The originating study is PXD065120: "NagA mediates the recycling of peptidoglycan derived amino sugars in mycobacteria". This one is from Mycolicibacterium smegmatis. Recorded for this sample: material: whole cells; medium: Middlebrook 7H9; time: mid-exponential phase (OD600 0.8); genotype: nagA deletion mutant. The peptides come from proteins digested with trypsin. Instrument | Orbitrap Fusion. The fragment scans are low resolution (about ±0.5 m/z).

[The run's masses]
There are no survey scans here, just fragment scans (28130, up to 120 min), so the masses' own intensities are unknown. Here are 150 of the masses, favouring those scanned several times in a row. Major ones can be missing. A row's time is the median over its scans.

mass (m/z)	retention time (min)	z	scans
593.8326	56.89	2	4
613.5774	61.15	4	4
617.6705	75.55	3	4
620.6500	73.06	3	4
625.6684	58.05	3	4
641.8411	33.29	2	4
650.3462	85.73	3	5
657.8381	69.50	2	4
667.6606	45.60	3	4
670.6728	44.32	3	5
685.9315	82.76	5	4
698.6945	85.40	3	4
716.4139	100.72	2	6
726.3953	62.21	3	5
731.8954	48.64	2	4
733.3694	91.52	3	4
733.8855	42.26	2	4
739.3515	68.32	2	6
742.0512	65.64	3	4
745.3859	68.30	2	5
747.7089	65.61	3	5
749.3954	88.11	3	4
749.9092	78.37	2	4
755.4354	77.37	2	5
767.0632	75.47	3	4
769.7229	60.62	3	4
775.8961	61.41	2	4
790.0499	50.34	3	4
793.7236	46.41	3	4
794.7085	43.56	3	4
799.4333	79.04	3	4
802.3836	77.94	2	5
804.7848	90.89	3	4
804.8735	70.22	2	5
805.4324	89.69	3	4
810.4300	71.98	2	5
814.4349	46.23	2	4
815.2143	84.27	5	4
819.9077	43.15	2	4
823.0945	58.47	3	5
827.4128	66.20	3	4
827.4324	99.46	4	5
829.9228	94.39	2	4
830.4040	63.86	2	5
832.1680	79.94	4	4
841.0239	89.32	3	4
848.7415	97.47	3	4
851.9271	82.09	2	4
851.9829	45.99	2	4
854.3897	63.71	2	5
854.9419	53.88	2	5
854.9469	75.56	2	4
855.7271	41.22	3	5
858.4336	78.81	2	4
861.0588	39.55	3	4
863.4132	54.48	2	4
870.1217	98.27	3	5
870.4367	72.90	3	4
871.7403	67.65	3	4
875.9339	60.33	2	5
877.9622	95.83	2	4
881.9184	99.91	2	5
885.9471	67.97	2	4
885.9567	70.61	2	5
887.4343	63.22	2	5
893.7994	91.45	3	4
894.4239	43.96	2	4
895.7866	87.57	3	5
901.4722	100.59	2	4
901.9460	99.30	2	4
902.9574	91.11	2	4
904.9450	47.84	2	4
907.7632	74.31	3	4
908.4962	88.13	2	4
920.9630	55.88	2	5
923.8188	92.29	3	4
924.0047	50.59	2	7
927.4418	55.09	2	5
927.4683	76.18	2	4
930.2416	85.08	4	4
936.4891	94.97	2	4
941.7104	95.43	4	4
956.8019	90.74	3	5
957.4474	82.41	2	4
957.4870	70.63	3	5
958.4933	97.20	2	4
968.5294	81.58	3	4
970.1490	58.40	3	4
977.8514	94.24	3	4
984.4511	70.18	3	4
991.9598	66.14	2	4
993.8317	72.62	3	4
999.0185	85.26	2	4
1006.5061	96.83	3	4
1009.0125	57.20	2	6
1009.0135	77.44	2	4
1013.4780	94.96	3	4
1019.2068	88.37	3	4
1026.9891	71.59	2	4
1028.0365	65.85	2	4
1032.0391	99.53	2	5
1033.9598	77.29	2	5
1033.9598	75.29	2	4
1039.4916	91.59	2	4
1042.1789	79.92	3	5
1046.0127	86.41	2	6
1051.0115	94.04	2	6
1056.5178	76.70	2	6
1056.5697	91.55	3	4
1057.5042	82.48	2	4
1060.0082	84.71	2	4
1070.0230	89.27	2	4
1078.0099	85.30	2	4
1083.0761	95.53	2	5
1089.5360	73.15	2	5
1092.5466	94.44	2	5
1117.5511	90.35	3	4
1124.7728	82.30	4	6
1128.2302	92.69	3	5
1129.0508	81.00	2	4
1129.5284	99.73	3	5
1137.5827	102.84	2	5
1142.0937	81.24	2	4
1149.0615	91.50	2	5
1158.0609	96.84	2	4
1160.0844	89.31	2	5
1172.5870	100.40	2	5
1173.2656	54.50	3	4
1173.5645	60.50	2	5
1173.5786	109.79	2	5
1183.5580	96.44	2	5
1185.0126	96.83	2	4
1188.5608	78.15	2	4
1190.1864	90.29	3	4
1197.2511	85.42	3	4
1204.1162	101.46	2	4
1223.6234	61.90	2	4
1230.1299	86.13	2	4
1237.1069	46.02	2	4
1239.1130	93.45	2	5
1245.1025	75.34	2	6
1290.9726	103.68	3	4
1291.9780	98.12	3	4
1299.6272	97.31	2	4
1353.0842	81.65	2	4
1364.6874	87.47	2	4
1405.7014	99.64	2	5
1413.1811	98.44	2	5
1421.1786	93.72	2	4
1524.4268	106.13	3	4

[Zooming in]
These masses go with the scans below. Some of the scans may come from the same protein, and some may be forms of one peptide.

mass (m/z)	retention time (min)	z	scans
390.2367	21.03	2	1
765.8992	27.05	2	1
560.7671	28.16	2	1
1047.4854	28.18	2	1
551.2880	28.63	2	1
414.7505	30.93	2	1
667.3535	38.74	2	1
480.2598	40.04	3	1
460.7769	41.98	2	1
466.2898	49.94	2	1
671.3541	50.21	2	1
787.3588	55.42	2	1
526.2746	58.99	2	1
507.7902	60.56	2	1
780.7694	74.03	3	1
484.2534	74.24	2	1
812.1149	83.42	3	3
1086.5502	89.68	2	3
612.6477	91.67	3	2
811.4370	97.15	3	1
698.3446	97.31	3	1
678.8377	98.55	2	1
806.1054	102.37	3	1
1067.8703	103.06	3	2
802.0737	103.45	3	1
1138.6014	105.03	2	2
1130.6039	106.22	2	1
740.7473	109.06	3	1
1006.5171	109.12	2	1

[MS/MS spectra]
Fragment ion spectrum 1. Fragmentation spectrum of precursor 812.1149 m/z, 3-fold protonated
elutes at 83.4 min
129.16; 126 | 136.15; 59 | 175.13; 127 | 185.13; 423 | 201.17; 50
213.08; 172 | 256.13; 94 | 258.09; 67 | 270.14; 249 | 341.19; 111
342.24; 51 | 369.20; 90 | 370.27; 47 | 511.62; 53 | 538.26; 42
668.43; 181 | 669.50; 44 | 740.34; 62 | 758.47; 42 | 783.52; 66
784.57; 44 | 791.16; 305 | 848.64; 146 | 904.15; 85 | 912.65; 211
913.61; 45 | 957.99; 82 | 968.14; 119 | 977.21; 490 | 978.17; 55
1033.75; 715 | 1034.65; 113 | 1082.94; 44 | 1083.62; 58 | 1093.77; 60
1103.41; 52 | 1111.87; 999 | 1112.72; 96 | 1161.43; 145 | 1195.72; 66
Fragment matches:
1111.87,y21 2+
1033.75,y19 2+
977.21,y18 2+
185.13,a2
791.16,y15 2+
270.14,b3
912.65,y17 2+
668.43,y6
213.08,b2
848.64,y16 2+
1161.43,y22 2+
175.13,y1
968.14,y18-H2O 2+
341.19,a4
256.13,y2-H2O
369.20,b4
783.52,y7
1195.72,y11
740.34,y14 2+
1083.62,b11
1082.94,y20 2+
669.50,y6 M+1
538.26,y5-NH3
Possible identities:
  IVGVIEQDTGARPISDDLPALVR - confident
From: TetR-family transcriptional regulator (MSMEI_0981, I7FZQ1)

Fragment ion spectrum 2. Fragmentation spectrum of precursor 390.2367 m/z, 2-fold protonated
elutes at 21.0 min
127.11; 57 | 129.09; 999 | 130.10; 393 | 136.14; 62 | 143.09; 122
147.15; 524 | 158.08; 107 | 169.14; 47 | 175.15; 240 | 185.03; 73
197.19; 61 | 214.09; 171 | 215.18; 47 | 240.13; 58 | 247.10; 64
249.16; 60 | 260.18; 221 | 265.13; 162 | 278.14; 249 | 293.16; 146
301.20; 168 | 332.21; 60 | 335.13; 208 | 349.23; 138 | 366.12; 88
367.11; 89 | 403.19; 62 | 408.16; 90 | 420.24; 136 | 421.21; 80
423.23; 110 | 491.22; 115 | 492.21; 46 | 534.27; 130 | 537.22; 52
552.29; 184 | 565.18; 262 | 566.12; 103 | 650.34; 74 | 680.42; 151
Fragment matches:
129.09,y1-H2O
147.15,y1
260.18,y2
423.23,b4
650.34,y6
Possible identities:
  EPVPPLK - fairly confident
From: Integral membrane protein (MSMEI_5635, I7FL92)

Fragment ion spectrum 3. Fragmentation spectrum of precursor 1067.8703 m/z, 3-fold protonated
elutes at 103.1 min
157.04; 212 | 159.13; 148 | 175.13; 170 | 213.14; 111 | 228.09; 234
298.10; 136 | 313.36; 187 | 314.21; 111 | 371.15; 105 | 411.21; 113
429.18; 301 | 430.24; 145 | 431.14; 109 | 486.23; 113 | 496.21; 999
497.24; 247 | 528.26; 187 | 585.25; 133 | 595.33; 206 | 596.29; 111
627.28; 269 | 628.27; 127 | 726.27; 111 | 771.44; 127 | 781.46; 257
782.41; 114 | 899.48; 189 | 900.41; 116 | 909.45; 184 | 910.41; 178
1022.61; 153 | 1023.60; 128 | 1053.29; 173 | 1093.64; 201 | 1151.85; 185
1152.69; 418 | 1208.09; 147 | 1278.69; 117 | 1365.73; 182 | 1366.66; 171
Fragment matches:
496.21,y4
781.46,y6
497.24,y4 M+1
228.09,b3
157.04,b2 or y1-H2O
595.33,y5
1093.64,y9
899.48,b8
909.45,y7
1365.73,y12
1053.29,y19 2+
175.13,y1
1022.61,y8
159.13,immonium W
298.10,y5 2+
585.25,b6
771.44,b7
1278.69,y11
900.41,b8 M+1
782.41,y6 M+1
Possible identities:
  VGAIEDWQPTPDTDVVISNAALQWVPSHR - confident
From: Trans-aconitate 2-methyltransferase (tam, I7G3M9)

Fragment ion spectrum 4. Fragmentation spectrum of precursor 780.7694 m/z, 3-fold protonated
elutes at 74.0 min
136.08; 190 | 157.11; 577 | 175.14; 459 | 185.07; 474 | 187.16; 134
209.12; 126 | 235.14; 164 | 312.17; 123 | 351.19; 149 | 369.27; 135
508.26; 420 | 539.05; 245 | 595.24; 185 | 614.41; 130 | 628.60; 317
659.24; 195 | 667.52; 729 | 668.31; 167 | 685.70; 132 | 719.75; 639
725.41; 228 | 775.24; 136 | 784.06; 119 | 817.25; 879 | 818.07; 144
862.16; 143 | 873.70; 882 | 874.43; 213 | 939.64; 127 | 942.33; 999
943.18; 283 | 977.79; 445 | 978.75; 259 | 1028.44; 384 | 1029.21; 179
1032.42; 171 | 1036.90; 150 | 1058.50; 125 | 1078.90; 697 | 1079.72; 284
Fragment matches:
942.33,y16 2+
873.70,y15 2+
817.25,y14 2+
667.52,y11 2+
1078.90,y19 2+
719.75,y19 3+
157.11,a2 or y1-H2O
185.07,b2
175.14,y1
977.79,y17 2+
508.26,y4
1028.44,y18 2+
628.60,y16 3+
874.43,b9-H2O
595.24,b6
369.27,b4-H2O
685.70,y18 3+
312.17,y2
Possible identities:
  AITTAHLALDAADRLWIPVHR - confident
From: 2,3-bisphosphoglycerate-dependent phosphoglycerate mutase (gpmA, A0QR00)

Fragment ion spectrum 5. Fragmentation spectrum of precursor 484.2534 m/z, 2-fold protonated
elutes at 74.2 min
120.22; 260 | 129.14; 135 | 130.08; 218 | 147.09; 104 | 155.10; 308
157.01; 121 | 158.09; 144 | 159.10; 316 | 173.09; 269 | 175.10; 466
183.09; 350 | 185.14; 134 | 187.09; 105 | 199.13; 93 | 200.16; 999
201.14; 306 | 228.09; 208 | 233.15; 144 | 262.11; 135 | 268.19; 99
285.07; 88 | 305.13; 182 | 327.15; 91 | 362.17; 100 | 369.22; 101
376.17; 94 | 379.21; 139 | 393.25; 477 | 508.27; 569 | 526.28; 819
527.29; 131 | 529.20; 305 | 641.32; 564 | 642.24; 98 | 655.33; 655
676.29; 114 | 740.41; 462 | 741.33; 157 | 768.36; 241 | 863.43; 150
Fragment matches:
200.16,a2
526.28,y4
641.32,y5
175.10,y1
740.41,y6
120.22,immonium F
228.09,b2
305.13,y2-NH3
741.33,y6 M+1
158.09,y1-NH3
379.21,y3
527.29,y4 M+1
362.17,y3-NH3
642.24,y5 M+1
327.15,b3
Possible identities:
  NLVDFGFR - confident
From: UvrABC system protein B (uvrB, A0QYX0)

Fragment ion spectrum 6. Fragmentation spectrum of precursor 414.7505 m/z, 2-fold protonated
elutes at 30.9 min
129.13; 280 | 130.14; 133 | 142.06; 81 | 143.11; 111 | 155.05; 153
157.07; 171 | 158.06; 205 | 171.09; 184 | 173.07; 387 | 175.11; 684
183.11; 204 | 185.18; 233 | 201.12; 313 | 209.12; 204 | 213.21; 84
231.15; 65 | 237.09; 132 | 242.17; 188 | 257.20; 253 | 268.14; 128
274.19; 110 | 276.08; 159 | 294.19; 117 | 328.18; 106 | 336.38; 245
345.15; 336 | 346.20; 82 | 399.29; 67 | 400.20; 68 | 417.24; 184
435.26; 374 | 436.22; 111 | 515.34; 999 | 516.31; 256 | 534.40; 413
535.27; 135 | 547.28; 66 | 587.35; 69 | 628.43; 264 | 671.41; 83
Fragment matches:
515.34,y5
175.11,y1
173.07,a2
345.15,y3
201.12,b2
628.43,y6
516.31,y5 M+1
257.20,y2-NH3
158.06,y1-NH3
183.11,b2-H2O
157.07,y1-H2O
274.19,y2
328.18,y3-NH3
399.29,y4-NH3
Possible identities:
  EAIVAAVR - confident
From: TetR-family transcriptional regulator (MSMEI_0981, I7FZQ1)

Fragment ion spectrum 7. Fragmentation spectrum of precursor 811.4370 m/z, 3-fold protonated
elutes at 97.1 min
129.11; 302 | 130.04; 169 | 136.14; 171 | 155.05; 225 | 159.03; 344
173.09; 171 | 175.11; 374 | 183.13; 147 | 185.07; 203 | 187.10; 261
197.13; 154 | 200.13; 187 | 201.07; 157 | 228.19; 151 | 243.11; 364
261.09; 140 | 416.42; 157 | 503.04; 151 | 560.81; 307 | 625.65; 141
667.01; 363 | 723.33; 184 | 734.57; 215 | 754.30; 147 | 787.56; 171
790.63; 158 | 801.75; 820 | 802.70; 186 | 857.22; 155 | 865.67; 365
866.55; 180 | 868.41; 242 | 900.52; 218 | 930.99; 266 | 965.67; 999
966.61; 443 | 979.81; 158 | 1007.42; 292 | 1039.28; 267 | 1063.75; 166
Fragment matches:
965.67,y17 2+
801.75,y14 2+
175.11,y1
865.67,y15 2+
243.11,b3
667.01,y11 2+
560.81,y9 2+
1039.28,y18 2+
723.33,y12 2+
136.14,immonium Y
416.42,b8 2+
503.04,b5
Possible identities:
  GGQLM[+15.9949]AEQGVLPDVLYTSLLRR - fairly confident
From: 2,3-bisphosphoglycerate-dependent phosphoglycerate mutase (gpmA, A0QR00)

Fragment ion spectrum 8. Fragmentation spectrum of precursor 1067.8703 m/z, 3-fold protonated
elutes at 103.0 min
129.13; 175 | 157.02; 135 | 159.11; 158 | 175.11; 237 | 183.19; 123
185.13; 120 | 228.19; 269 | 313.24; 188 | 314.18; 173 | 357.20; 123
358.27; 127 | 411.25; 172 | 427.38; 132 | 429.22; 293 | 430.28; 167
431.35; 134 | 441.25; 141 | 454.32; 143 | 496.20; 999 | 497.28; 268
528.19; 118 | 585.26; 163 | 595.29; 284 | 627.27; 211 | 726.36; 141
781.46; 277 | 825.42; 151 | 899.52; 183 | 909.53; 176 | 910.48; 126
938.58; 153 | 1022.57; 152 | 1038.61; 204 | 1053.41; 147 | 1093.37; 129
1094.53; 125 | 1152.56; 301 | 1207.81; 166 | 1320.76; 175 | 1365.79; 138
Same precursor as scan 3 and at about the same time. Recurring here: scan 3's y1, y4, y5, y6, y7, y8, y12 and y19 2+.
Fragment matches:
496.20,y4
1152.56,y21 2+
595.29,y5
781.46,y6
228.19,b3
497.28,y4 M+1
175.11,y1
313.24,a4
899.52,b8
909.53,y7
129.13,a2
585.26,b6
159.11,immonium W
1022.57,y8
1053.41,y19 2+
1365.79,y12
157.02,b2 or y1-H2O
910.48,y7 M+1
Possible identities:
  VGAIEDWQPTPDTDVVISNAALQWVPSHR - fairly confident
From: Trans-aconitate 2-methyltransferase (tam, I7G3M9)

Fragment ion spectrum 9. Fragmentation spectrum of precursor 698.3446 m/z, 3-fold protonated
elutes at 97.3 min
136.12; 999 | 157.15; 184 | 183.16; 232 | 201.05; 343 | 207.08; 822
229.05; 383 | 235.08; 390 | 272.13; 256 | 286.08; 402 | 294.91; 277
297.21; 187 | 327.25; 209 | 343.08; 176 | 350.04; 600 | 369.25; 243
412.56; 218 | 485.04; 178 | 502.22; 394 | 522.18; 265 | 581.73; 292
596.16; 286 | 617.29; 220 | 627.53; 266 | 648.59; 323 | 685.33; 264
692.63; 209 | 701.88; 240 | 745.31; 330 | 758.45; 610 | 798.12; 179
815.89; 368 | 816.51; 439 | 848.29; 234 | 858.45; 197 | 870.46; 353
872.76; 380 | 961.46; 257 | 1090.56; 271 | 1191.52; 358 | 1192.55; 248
Fragment matches:
136.12,immonium Y
207.08,a2
758.45,y14 2+
350.04,b3
286.08,y2-H2O
502.22,y4
235.08,b2
872.76,y16 2+
815.89,y15 2+
1191.52,y10
745.31,y6
596.16,y10 2+
1090.56,y9
961.46,y8
1192.55,y10 M+1
617.29,y5
858.45,y7
Possible identities:
  YADIDGGPLTECLKDVVER - confident
From: 2,3-bisphosphoglycerate-dependent phosphoglycerate mutase (gpmA, A0QR00)

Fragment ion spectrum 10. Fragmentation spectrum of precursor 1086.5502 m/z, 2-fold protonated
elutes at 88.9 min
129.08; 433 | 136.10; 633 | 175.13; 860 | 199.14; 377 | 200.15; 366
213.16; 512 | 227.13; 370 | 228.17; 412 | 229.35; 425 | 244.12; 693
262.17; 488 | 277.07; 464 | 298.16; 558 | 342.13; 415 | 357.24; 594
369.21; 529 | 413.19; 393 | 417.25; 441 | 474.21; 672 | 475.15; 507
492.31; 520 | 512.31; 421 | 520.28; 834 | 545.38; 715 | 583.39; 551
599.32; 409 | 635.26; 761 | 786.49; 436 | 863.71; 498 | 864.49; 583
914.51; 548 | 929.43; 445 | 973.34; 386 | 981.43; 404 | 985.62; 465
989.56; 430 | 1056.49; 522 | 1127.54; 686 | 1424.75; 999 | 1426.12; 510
Fragment matches:
1424.75,y17
520.28,b5
545.38,y6
1127.54,y14
474.21,y5
136.10,immonium Y
357.24,b4
914.51,y11
1056.49,y13
985.62,y12
786.49,y9
129.08,y1-H2O
228.17,b3
973.34,y21 2+
Possible identities:
  IGGEYLDPEAAAAGAAAVAAQGAK - fairly confident
From: 2,3-bisphosphoglycerate-dependent phosphoglycerate mutase (gpmA, A0QR00)

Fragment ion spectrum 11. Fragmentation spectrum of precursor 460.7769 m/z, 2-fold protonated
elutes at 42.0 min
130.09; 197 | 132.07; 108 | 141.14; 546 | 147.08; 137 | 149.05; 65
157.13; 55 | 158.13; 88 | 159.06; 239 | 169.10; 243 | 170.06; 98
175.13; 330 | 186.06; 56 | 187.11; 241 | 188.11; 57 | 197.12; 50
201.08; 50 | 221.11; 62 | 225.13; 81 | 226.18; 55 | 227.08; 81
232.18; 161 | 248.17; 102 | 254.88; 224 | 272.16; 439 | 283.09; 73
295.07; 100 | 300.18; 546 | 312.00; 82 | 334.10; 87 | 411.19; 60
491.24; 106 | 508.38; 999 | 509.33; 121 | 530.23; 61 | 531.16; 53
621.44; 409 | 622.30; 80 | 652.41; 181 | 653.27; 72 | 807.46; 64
Fragment matches:
508.38,y4
300.18,b2
272.16,a2
621.44,y5
175.13,y1
159.06,immonium W
254.88,y4 2+
509.33,y4 M+1
491.24,y4-NH3
295.07,y2-NH3
158.13,y1-NH3
622.30,y5 M+1
807.46,y6
411.19,y3
157.13,y1-H2O
Possible identities:
  LWIPVHR - confident
From: 2,3-bisphosphoglycerate-dependent phosphoglycerate mutase (gpmA, A0QR00)

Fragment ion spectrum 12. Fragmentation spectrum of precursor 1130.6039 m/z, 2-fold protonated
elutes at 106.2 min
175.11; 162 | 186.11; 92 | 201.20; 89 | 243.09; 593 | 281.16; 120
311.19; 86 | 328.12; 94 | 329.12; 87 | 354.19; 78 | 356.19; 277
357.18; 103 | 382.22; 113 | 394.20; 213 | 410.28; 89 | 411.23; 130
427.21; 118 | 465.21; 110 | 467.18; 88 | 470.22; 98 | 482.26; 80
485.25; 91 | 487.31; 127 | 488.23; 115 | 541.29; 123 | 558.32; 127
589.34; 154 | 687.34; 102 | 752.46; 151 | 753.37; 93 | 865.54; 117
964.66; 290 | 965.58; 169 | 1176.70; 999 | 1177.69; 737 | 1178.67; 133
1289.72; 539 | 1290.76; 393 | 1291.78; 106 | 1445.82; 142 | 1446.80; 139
Fragment matches:
1176.70,y10
1177.69,y10 M+1
243.09,b3
1289.72,y11
1290.76,y11 M+1
964.66,y8
356.19,b4
965.58,y8 M+1
175.11,y1
589.34,y5
752.46,y6
1445.82,y13
1446.80,y13 M+1
558.32,b6
487.31,b5
541.29,b6-NH3
865.54,y7
687.34,b7
470.22,b5-NH3
328.12,a4
753.37,y6 M+1
Possible identities:
  GGQLMAEQGVLPDVLYTSLLR - confident
From: 2,3-bisphosphoglycerate-dependent phosphoglycerate mutase (gpmA, A0QR00)

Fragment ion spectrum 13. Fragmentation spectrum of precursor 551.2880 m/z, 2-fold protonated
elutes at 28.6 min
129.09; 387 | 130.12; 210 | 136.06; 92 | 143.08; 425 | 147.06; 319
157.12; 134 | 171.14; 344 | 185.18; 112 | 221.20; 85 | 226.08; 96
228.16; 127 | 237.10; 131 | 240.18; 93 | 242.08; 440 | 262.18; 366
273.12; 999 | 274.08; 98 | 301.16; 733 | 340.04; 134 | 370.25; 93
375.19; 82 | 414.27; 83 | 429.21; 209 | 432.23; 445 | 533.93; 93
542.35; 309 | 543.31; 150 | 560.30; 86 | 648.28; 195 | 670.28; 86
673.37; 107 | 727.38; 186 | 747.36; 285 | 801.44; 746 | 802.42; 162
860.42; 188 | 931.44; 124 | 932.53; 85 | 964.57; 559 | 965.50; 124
Fragment matches:
273.12,a2
801.44,y8
301.16,b2
964.57,y9
432.23,y4
129.09,y1-H2O
262.18,y2
147.06,y1
542.35,p-H2O 2+
429.21,b4
727.38,b7
802.42,y8 M+1
965.50,y9 M+1
673.37,y6
136.06,immonium Y
670.28,b6
560.30,y5
414.27,y4-H2O
375.19,y3
Possible identities:
  HYGALQGLDK - confident
From: 2,3-bisphosphoglycerate-dependent phosphoglycerate mutase (gpmA, A0QR00)

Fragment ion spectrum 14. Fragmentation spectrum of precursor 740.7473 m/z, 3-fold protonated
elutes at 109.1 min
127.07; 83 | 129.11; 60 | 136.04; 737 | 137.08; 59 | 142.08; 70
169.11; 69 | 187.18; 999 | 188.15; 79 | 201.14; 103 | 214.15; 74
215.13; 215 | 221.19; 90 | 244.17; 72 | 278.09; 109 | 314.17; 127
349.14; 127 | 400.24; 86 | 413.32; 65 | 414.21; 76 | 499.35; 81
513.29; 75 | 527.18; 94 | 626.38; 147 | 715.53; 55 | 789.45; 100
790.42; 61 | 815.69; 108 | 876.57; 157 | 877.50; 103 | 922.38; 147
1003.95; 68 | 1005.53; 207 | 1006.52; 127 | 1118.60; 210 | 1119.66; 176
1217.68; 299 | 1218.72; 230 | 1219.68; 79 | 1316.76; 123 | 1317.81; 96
Fragment matches:
187.18,a2
136.04,immonium Y
1217.68,y10
1218.72,y10 M+1
215.13,b2
1118.60,y9
1005.53,y8
1119.66,y9 M+1
876.57,y7
626.38,y5
922.38,y17 2+
314.17,y5 2+
1006.52,y8 M+1
1316.76,y11
815.69,y14 2+
877.50,y7 M+1
789.45,y6
1317.81,y11 M+1
400.24,y3
513.29,y4
244.17,y2
1003.95,y18 2+
790.42,y6 M+1
129.11,y1-H2O
715.53,y12 2+
Possible identities:
  DVYGGVAELVVLESYLLRPK - confident
From: Alpha/beta hydrolase fold protein (MSMEI_2029, I7FAC0)

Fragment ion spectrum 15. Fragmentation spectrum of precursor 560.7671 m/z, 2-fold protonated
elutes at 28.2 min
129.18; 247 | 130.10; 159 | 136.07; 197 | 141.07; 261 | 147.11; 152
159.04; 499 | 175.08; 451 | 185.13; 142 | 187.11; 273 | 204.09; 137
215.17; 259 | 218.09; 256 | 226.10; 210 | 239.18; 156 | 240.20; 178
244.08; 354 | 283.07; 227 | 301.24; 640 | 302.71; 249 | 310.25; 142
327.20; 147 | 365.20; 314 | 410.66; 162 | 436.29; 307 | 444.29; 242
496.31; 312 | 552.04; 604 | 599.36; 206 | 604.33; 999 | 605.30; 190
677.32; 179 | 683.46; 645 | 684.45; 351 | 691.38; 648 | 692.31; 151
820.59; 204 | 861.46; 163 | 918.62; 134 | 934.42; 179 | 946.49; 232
Fragment matches:
604.33,y6
691.38,y7
301.24,b3
552.04,p-H2O 2+
159.04,a2
365.20,y3
436.29,y4
187.11,b2
218.09,y2
302.71,y6 2+
129.18,y1-H2O
946.49,a10
283.07,b3-H2O
605.30,y6 M+1
934.42,y9
410.66,y8 2+
147.11,y1
692.31,y7 M+1
Possible identities:
  GENESPAAFAK - confident
From: TetR-family transcriptional regulator (MSMEI_0981, I7FZQ1)

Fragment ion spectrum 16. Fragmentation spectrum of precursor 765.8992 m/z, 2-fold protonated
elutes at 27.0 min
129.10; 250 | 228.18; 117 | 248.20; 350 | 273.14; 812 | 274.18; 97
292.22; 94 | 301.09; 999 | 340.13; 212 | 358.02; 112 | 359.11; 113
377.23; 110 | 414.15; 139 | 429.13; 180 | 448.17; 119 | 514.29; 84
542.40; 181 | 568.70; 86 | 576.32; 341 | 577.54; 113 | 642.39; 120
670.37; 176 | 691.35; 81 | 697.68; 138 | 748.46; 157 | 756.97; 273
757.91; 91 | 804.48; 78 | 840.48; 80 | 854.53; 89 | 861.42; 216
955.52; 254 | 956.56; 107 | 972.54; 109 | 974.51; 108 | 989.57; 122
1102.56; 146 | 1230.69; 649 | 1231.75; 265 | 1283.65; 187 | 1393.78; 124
Compared with scan 13, the neutral mass is about 429.22 Da heavier. Shared peaks include scan 13's b2, b4 and b6. Shifted by that mass: scan 13's y1 to 576.32 (y5 here), y2 to 691.35 (y6 here), y3 to 804.48 (y7 here), y4 to 861.42 (y8 here), y5 to 989.57 (y9 here).
Fragment matches:
301.09,b2
273.14,a2
1230.69,y12
248.20,y2
576.32,y5
756.97,p-H2O 2+
1231.75,y12 M+1
955.52,b9
129.10,y1-H2O
861.42,y8
340.13,b3-H2O
1283.65,b12
542.40,b5 or b10 2+
429.13,b4
670.37,b6
1102.56,y10
697.68,y13 2+
1393.78,y13
989.57,y9
642.39,a6
448.17,y4
359.11,y3-H2O
377.23,y3
972.54,y9-NH3
956.56,b9 M+1
514.29,a5
691.35,y6
840.48,b8
804.48,y7
Possible identities:
  HYGALQGLDKAETK - confident
From: 2,3-bisphosphoglycerate-dependent phosphoglycerate mutase (gpmA, A0QR00)

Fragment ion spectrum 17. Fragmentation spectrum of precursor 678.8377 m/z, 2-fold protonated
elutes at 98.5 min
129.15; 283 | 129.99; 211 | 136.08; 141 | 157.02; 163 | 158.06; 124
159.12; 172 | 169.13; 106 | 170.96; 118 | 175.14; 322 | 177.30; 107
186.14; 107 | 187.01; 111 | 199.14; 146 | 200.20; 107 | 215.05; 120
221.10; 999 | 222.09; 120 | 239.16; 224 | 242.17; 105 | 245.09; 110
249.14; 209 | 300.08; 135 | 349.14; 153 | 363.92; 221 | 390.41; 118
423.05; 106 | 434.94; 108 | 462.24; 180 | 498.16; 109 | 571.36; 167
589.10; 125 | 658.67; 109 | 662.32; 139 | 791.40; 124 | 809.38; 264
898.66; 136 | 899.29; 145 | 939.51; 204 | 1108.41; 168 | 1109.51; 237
Fragment matches:
221.10,a2
129.15,y1-H2O
809.38,y7
249.14,b2
462.24,y4
1108.41,y10
349.14,y3
662.32,y6
791.40,y7-H2O
245.09,y2-NH3
Possible identities:
  TFDALFAELSDK - confident
From: Phosphoribosyl-ATP pyrophosphatase (hisE, A0QZX2)

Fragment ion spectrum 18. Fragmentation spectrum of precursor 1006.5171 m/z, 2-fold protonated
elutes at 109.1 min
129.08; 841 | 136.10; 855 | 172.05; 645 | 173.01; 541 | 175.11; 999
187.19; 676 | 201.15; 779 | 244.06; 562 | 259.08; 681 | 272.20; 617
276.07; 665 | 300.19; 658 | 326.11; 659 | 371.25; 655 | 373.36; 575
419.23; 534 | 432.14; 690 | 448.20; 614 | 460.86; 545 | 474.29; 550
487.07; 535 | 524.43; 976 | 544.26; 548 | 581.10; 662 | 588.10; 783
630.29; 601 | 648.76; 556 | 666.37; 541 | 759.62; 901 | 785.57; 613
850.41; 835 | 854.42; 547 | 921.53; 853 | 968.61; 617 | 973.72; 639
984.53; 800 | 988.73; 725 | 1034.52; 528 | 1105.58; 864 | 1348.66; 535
Fragment matches:
175.11,y1
1105.58,y11
921.53,y9
129.08,b2
850.41,y8
276.07,y2 or b3
448.20,y4
666.37,y6
1348.66,y14
1034.52,y10
Possible identities:
  GAFMGVTGADAIAALFAATTR - confident
From: SnoaL-like domain-containing protein (MSMEG_1581, A0QSS2)

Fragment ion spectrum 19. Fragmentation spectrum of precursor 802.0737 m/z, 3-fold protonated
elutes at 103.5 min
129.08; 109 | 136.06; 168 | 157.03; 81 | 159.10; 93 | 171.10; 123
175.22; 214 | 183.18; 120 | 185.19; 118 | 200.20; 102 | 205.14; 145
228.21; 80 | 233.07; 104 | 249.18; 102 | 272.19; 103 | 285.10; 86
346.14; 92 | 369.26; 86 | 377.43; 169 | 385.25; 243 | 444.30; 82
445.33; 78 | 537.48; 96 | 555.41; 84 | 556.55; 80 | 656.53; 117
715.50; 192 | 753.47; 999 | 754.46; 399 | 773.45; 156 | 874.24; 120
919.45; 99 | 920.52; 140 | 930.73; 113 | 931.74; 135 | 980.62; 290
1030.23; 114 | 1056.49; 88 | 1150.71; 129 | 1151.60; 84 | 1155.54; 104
Fragment matches:
753.47,y7
754.46,y7 M+1
980.62,y9
385.25,y3
175.22,y1
377.43,y7 2+
136.06,immonium Y
1150.71,y11
656.53,y6 or b12 2+
1155.54,b10
249.18,a2
1056.49,b9
1151.60,y11 M+1
555.41,y5
157.03,y1-H2O
Possible identities:
  YLDGM[+15.9949]SDEEVVGLNIPTGIPLR - fairly confident
From: 2,3-bisphosphoglycerate-dependent phosphoglycerate mutase (gpmA, A0QR00)

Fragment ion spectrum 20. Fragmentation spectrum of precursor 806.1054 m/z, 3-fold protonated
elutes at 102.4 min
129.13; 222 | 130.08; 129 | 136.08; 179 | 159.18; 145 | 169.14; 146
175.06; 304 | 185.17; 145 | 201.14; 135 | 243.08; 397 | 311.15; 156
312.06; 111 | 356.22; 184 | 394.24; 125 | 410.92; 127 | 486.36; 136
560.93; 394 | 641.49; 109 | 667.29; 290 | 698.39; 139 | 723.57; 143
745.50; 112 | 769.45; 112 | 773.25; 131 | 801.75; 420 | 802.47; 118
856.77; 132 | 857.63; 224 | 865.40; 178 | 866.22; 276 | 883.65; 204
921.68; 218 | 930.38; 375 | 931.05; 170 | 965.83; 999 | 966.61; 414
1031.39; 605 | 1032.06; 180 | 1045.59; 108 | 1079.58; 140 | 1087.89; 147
Against scan 7, this peptide measures about 15.99 Da lighter. The peaks in common include scan 7's b3, y1, y9 2+, y11 2+, y12 2+, y14 2+, y15 2+ and y17 2+. Moved by the same mass, divided by the ion's charge: that scan's y18 2+ to 1031.39.
Fragment matches:
965.83,y17 2+
1031.39,y18 2+
801.75,y14 2+
243.08,b3
560.93,y9 2+
930.38,b18 2+ or y16 2+
175.06,y1
667.29,y11 2+
356.22,b4
136.08,immonium Y
865.40,y15 2+
1087.89,y19 2+
723.57,y12 2+
698.39,b14 2+
486.36,b10 2+
773.25,y13 2+
745.50,y6
Possible identities:
  GGQLMAEQGVLPDVLYTSLLRR - confident
From: 2,3-bisphosphoglycerate-dependent phosphoglycerate mutase (gpmA, A0QR00)

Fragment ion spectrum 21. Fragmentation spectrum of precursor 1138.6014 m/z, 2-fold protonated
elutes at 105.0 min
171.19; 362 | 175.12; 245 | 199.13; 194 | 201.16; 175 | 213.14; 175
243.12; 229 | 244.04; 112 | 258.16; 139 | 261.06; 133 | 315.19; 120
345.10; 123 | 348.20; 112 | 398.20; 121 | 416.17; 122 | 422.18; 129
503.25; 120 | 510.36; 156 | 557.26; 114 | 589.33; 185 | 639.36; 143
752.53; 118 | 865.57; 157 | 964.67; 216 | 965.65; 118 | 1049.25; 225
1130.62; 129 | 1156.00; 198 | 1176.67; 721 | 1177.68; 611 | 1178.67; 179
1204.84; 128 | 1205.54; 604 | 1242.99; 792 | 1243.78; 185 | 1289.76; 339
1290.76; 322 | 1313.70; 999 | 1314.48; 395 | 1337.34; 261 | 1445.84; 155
Relative to scan 12, the neutral mass is about 15.99 Da heavier. Recurring here: that scan's y1, y5, y6, y7, y8, y10, y11 and y13. Shifted by that mass: that scan's b5 to 503.25.
Fragment matches:
1176.67,y10
1177.68,y10 M+1
1289.76,y11
1290.76,y11 M+1
175.12,y1
243.12,b3
964.67,y8
589.33,y5
865.57,y7
1445.84,y13
503.25,b5
752.53,y6
965.65,y8 M+1
557.26,b6-NH3
Possible identities:
  GGQLM[+15.9949]AEQGVLPDVLYTSLLR - confident
From: 2,3-bisphosphoglycerate-dependent phosphoglycerate mutase (gpmA, A0QR00)

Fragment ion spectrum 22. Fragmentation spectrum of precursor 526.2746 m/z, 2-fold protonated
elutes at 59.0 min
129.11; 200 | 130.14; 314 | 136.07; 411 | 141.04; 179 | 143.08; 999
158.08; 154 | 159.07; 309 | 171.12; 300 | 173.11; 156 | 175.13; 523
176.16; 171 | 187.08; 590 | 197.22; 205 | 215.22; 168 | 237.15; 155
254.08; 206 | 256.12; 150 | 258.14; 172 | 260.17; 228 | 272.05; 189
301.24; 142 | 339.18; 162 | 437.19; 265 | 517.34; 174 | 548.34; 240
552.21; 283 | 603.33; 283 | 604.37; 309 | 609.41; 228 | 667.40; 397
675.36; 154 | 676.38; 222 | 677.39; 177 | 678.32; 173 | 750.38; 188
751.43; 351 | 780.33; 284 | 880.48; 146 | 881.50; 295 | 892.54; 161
Fragment matches:
143.08,a2
175.13,y1
136.07,immonium Y
667.40,y5
171.12,b2
881.50,y7
780.33,y6
552.21,y4
437.19,y3
254.08,b3-H2O
272.05,b3
517.34,p-H2O 2+
158.08,y1-NH3
Possible identities:
  GLTLDDVYR - confident
From: Phosphoribosyl-ATP pyrophosphatase (hisE, A0QZX2)

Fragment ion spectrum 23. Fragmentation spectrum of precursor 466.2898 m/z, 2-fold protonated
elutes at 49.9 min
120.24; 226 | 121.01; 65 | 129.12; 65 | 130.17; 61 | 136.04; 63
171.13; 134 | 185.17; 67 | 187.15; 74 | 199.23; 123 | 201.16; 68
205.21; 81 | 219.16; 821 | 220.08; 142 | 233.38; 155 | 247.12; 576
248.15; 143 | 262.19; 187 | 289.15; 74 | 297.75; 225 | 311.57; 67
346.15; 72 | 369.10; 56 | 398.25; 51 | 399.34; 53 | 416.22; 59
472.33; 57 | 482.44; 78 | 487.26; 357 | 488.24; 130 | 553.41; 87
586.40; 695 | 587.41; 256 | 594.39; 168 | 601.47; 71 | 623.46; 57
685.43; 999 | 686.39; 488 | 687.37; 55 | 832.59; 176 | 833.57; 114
Fragment matches:
685.43,y6
219.16,a2
586.40,y5
247.12,b2
686.39,y6 M+1
487.26,y4
587.41,y5 M+1
120.24,immonium F
832.59,y7
488.24,y4 M+1
833.57,y7 M+1
346.15,b3
416.22,y3
399.34,y3-NH3
398.25,y3-H2O
Possible identities:
  VFVVAQIR - confident
From: Trans-aconitate 2-methyltransferase (tam, I7G3M9)

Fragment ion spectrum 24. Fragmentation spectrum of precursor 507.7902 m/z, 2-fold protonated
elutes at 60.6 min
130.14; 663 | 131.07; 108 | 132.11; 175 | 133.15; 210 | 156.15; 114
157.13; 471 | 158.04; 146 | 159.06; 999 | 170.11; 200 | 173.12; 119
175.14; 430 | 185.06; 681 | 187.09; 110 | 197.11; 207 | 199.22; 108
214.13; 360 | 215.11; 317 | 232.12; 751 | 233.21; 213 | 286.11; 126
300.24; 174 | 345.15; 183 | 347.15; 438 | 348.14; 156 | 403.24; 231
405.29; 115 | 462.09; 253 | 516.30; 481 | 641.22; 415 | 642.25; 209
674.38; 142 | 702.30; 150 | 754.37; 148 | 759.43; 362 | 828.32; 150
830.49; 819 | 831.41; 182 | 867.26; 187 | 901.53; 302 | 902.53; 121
Fragment matches:
159.06,immonium W
830.49,y7
185.06,b2
516.30,y4
157.13,a2 or y1-H2O
175.14,y1
759.43,y6
901.53,y8
403.24,y3
831.41,y7 M+1
702.30,y5
286.11,y2-H2O
902.53,y8 M+1
Possible identities:
  LAAGWLVER - confident
From: UDP-N-acetylenolpyruvoylglucosamine reductase (murB, A0QQZ3)

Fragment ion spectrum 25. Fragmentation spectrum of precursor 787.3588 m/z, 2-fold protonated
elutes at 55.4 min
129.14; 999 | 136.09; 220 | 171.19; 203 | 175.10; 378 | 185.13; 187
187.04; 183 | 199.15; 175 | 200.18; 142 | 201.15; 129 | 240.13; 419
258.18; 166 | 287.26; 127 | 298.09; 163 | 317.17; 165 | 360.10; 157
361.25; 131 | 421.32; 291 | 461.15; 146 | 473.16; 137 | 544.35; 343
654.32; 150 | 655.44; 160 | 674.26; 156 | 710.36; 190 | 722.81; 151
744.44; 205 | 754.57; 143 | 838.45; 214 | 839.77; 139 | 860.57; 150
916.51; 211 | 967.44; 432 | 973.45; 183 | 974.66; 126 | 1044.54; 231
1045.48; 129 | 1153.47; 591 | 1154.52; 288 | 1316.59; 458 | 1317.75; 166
Fragment matches:
1153.47,y9
1316.59,y10
967.44,y7
240.13,b2-H2O
175.10,y1
421.32,b3
1154.52,y9 M+1
136.09,immonium Y
838.45,y6
710.36,y5
258.18,b2
1317.75,y10 M+1
722.81,y11 2+
461.15,b4-NH3
361.25,y2
Possible identities:
  EKYGEEQFMAWR - confident
From: 2,3-bisphosphoglycerate-dependent phosphoglycerate mutase (gpmA, A0QR00)

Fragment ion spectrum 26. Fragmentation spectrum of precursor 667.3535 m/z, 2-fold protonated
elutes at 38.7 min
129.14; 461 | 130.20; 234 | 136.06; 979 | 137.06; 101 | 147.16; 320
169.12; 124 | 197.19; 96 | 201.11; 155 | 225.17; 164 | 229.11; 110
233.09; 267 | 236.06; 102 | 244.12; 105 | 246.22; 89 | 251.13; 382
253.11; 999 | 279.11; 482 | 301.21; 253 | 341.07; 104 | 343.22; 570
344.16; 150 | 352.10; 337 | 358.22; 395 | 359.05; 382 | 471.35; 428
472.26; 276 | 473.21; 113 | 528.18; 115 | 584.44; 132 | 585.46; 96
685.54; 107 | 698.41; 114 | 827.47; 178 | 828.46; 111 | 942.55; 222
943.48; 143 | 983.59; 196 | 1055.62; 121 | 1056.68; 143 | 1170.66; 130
Fragment matches:
343.22,y3
279.11,b2
129.14,y1-H2O
471.35,y4
251.13,a2
147.16,y1
942.55,y8
827.47,y7
943.48,y8 M+1
584.44,y5
1170.66,y10
1055.62,y9
698.41,y6
828.46,y7 M+1
229.11,y2-NH3
246.22,y2
Possible identities:
  YDLDENLKPVK - confident
From: 2,3-bisphosphoglycerate-dependent phosphoglycerate mutase (gpmA, A0QR00)

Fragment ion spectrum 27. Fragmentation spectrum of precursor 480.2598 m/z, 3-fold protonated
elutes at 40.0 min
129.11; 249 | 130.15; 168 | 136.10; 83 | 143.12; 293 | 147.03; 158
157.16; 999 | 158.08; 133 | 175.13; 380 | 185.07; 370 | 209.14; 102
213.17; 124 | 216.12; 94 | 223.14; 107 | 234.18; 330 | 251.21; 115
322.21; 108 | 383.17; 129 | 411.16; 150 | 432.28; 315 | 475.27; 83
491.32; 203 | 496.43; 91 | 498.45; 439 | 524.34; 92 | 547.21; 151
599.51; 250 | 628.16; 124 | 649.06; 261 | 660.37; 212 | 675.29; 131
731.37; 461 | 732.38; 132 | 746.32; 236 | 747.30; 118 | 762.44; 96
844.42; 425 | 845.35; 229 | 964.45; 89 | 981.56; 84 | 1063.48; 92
Compared with scan 4, this peptide measures about 901.53 Da lighter. Shared peaks include scan 4's b2 and y1. Moved by the same mass, divided by the ion's charge: scan 4's y16 2+ to 491.32 (y9 2+ here), y19 2+ to 628.16 (y12 2+ here).
Fragment matches:
157.16,a2 or y1-H2O
731.37,y7
844.42,y8
175.13,y1
185.07,b2
432.28,y4
845.35,y8 M+1
660.37,y6
491.32,y9 2+
547.21,y5
732.38,y7 M+1
628.16,y12 2+
964.45,y9-NH3
981.56,y9
Possible identities:
  AITTAHLALDAADR - confident
From: 2,3-bisphosphoglycerate-dependent phosphoglycerate mutase (gpmA, A0QR00)

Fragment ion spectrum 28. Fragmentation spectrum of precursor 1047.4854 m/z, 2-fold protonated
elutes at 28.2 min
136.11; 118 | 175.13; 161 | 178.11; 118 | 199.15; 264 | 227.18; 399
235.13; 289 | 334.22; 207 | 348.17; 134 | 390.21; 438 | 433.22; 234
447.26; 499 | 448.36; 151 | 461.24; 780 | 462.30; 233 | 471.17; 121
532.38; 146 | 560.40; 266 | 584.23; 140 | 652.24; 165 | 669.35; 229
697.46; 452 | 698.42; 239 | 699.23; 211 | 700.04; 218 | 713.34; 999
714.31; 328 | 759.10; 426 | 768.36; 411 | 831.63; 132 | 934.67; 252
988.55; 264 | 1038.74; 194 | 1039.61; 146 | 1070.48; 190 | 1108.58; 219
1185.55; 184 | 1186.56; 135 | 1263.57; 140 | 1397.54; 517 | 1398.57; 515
Fragment matches:
713.34,y6
461.24,b4
1397.54,y13
1398.57,y13 M+1
447.26,y4
697.46,b6
390.21,b3
227.18,b2
714.31,y6 M+1
560.40,b5
199.15,a2
934.67,y17 2+
698.42,b6 M+1
433.22,a4
462.30,b4 M+1
669.35,a6
1038.74,p-H2O 2+
1070.48,y10
1185.55,y11
175.13,y1
448.36,y4 M+1
532.38,a5
584.23,y11-H2O 2+
1186.56,y11 M+1
136.11,immonium Y
Possible identities:
  LIYAVHPDDNGADHENSAR - confident
From: Universal stress protein family protein (MSMEG_5245, A0R2V3)

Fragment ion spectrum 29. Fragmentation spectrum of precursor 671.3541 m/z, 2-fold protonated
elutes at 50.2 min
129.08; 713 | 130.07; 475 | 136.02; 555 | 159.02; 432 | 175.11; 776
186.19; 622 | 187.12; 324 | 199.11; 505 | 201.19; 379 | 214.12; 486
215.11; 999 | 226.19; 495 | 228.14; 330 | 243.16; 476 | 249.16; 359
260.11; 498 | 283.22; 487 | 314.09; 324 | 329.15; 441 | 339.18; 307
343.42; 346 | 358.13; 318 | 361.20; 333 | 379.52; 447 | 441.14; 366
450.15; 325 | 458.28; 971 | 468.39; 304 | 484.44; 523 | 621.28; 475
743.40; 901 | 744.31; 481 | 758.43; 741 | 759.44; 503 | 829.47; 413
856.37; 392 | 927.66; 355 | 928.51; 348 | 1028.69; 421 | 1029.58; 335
Fragment matches:
215.11,a2
458.28,y4
743.40,y7
175.11,y1
744.31,y7 M+1
243.16,b2
1028.69,y10
856.37,y8
927.66,y9
1029.58,y10 M+1
361.20,y3
314.09,b3
Possible identities:
  ELATALGVEPGER - confident
From: UDP-N-acetylenolpyruvoylglucosamine reductase (murB, A0QQZ3)

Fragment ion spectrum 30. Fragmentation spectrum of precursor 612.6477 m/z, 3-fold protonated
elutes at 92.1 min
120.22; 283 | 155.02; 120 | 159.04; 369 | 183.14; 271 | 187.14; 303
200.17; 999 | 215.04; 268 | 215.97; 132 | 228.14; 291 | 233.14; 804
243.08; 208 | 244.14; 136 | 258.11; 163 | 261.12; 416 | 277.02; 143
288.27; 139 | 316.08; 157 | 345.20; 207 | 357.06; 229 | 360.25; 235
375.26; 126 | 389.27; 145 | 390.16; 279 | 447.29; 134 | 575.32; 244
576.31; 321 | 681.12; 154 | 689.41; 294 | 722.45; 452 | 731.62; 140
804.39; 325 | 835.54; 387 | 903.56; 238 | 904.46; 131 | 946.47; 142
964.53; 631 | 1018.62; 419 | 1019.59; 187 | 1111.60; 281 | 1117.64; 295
Fragment matches:
200.17,a2
722.45,y13-H2O 2+
1018.62,y9
159.04,immonium W
804.39,y7
576.31,y5
1117.64,y10
689.41,y6
228.14,b2
120.22,immonium F
215.04,y2-NH3
903.56,y8
360.25,y3
345.20,y6 2+
1019.59,y9 M+1
681.12,y12 2+
731.62,y13 2+
904.46,y8 M+1
375.26,b3
Possible identities:
  NLFTGWVDVDLTDKGR - confident
From: 2,3-bisphosphoglycerate-dependent phosphoglycerate mutase (gpmA, A0QR00)

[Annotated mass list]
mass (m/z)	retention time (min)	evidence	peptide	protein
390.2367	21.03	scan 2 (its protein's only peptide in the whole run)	EPVPPLK	Integral membrane protein (I7FL92) (rests on one peptide)
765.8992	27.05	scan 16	HYGALQGLDKAETK	gpmA
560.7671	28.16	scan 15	GENESPAAFAK	TetR-family transcriptional regulator (I7FZQ1)
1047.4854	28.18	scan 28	LIYAVHPDDNGADHENSAR	Universal stress protein family protein (A0R2V3)
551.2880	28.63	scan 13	HYGALQGLDK	gpmA
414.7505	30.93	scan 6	EAIVAAVR	TetR-family transcriptional regulator (I7FZQ1)
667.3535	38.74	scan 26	YDLDENLKPVK	gpmA
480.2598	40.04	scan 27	AITTAHLALDAADR	gpmA
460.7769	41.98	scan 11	LWIPVHR	gpmA
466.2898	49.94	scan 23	VFVVAQIR	tam
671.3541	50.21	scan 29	ELATALGVEPGER	murB
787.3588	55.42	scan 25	EKYGEEQFMAWR	gpmA
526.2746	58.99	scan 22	GLTLDDVYR	hisE
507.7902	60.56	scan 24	LAAGWLVER	murB
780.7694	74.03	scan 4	AITTAHLALDAADRLWIPVHR	gpmA
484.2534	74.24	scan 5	NLVDFGFR	uvrB
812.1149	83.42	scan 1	IVGVIEQDTGARPISDDLPALVR	TetR-family transcriptional regulator (I7FZQ1)
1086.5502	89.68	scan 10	IGGEYLDPEAAAAGAAAVAAQGAK	gpmA
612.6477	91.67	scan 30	NLFTGWVDVDLTDKGR	gpmA
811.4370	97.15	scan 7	GGQLM[+15.9949]AEQGVLPDVLYTSLLRR	gpmA
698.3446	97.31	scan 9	YADIDGGPLTECLKDVVER	gpmA
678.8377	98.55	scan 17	TFDALFAELSDK	hisE
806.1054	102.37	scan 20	GGQLMAEQGVLPDVLYTSLLRR	gpmA
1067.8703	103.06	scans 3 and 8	VGAIEDWQPTPDTDVVISNAALQWVPSHR	tam
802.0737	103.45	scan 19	YLDGM[+15.9949]SDEEVVGLNIPTGIPLR	gpmA
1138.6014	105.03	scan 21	GGQLM[+15.9949]AEQGVLPDVLYTSLLR	gpmA
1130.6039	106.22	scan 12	GGQLMAEQGVLPDVLYTSLLR	gpmA
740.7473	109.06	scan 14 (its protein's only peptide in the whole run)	DVYGGVAELVVLESYLLRPK	Alpha/beta hydrolase fold protein (I7FAC0) (rests on one peptide)
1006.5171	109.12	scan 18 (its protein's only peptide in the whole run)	GAFMGVTGADAIAALFAATTR	SnoaL-like domain-containing protein (A0QSS2) (rests on one peptide)

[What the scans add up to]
- Scans 1, 6 and 15: 3 peptides of TetR-family transcriptional regulator (MSMEI_0981, I7FZQ1). These scans cover residues 37-44, 104-114 and 159-181 of its 225 residues.
- Scans 3, 8 and 23: 2 peptides of Trans-aconitate 2-methyltransferase (tam, I7G3M9). These scans cover residues 78-106 and 247-254 of its 254 residues.
- Scans 4, 7, 9, 10, 11, 12, 13, 16, 19, 20, 21, 25, 26, 27 and 30: 13 peptides of 2,3-bisphosphoglycerate-dependent phosphoglycerate mutase (gpmA, A0QR00). These scans cover residues 18-33, 39-81, 89-114, 138-156 and 190-246 of its 247 residues.
- Scans 17 and 22: 2 peptides of Phosphoribosyl-ATP pyrophosphatase (hisE, A0QZX2). These scans cover residues 9-20 and 83-91 of its 93 residues.
- Scans 24 and 29: 2 peptides of UDP-N-acetylenolpyruvoylglucosamine reductase (murB, A0QQZ3). These scans cover residues 200-212 and 287-295 of its 363 residues.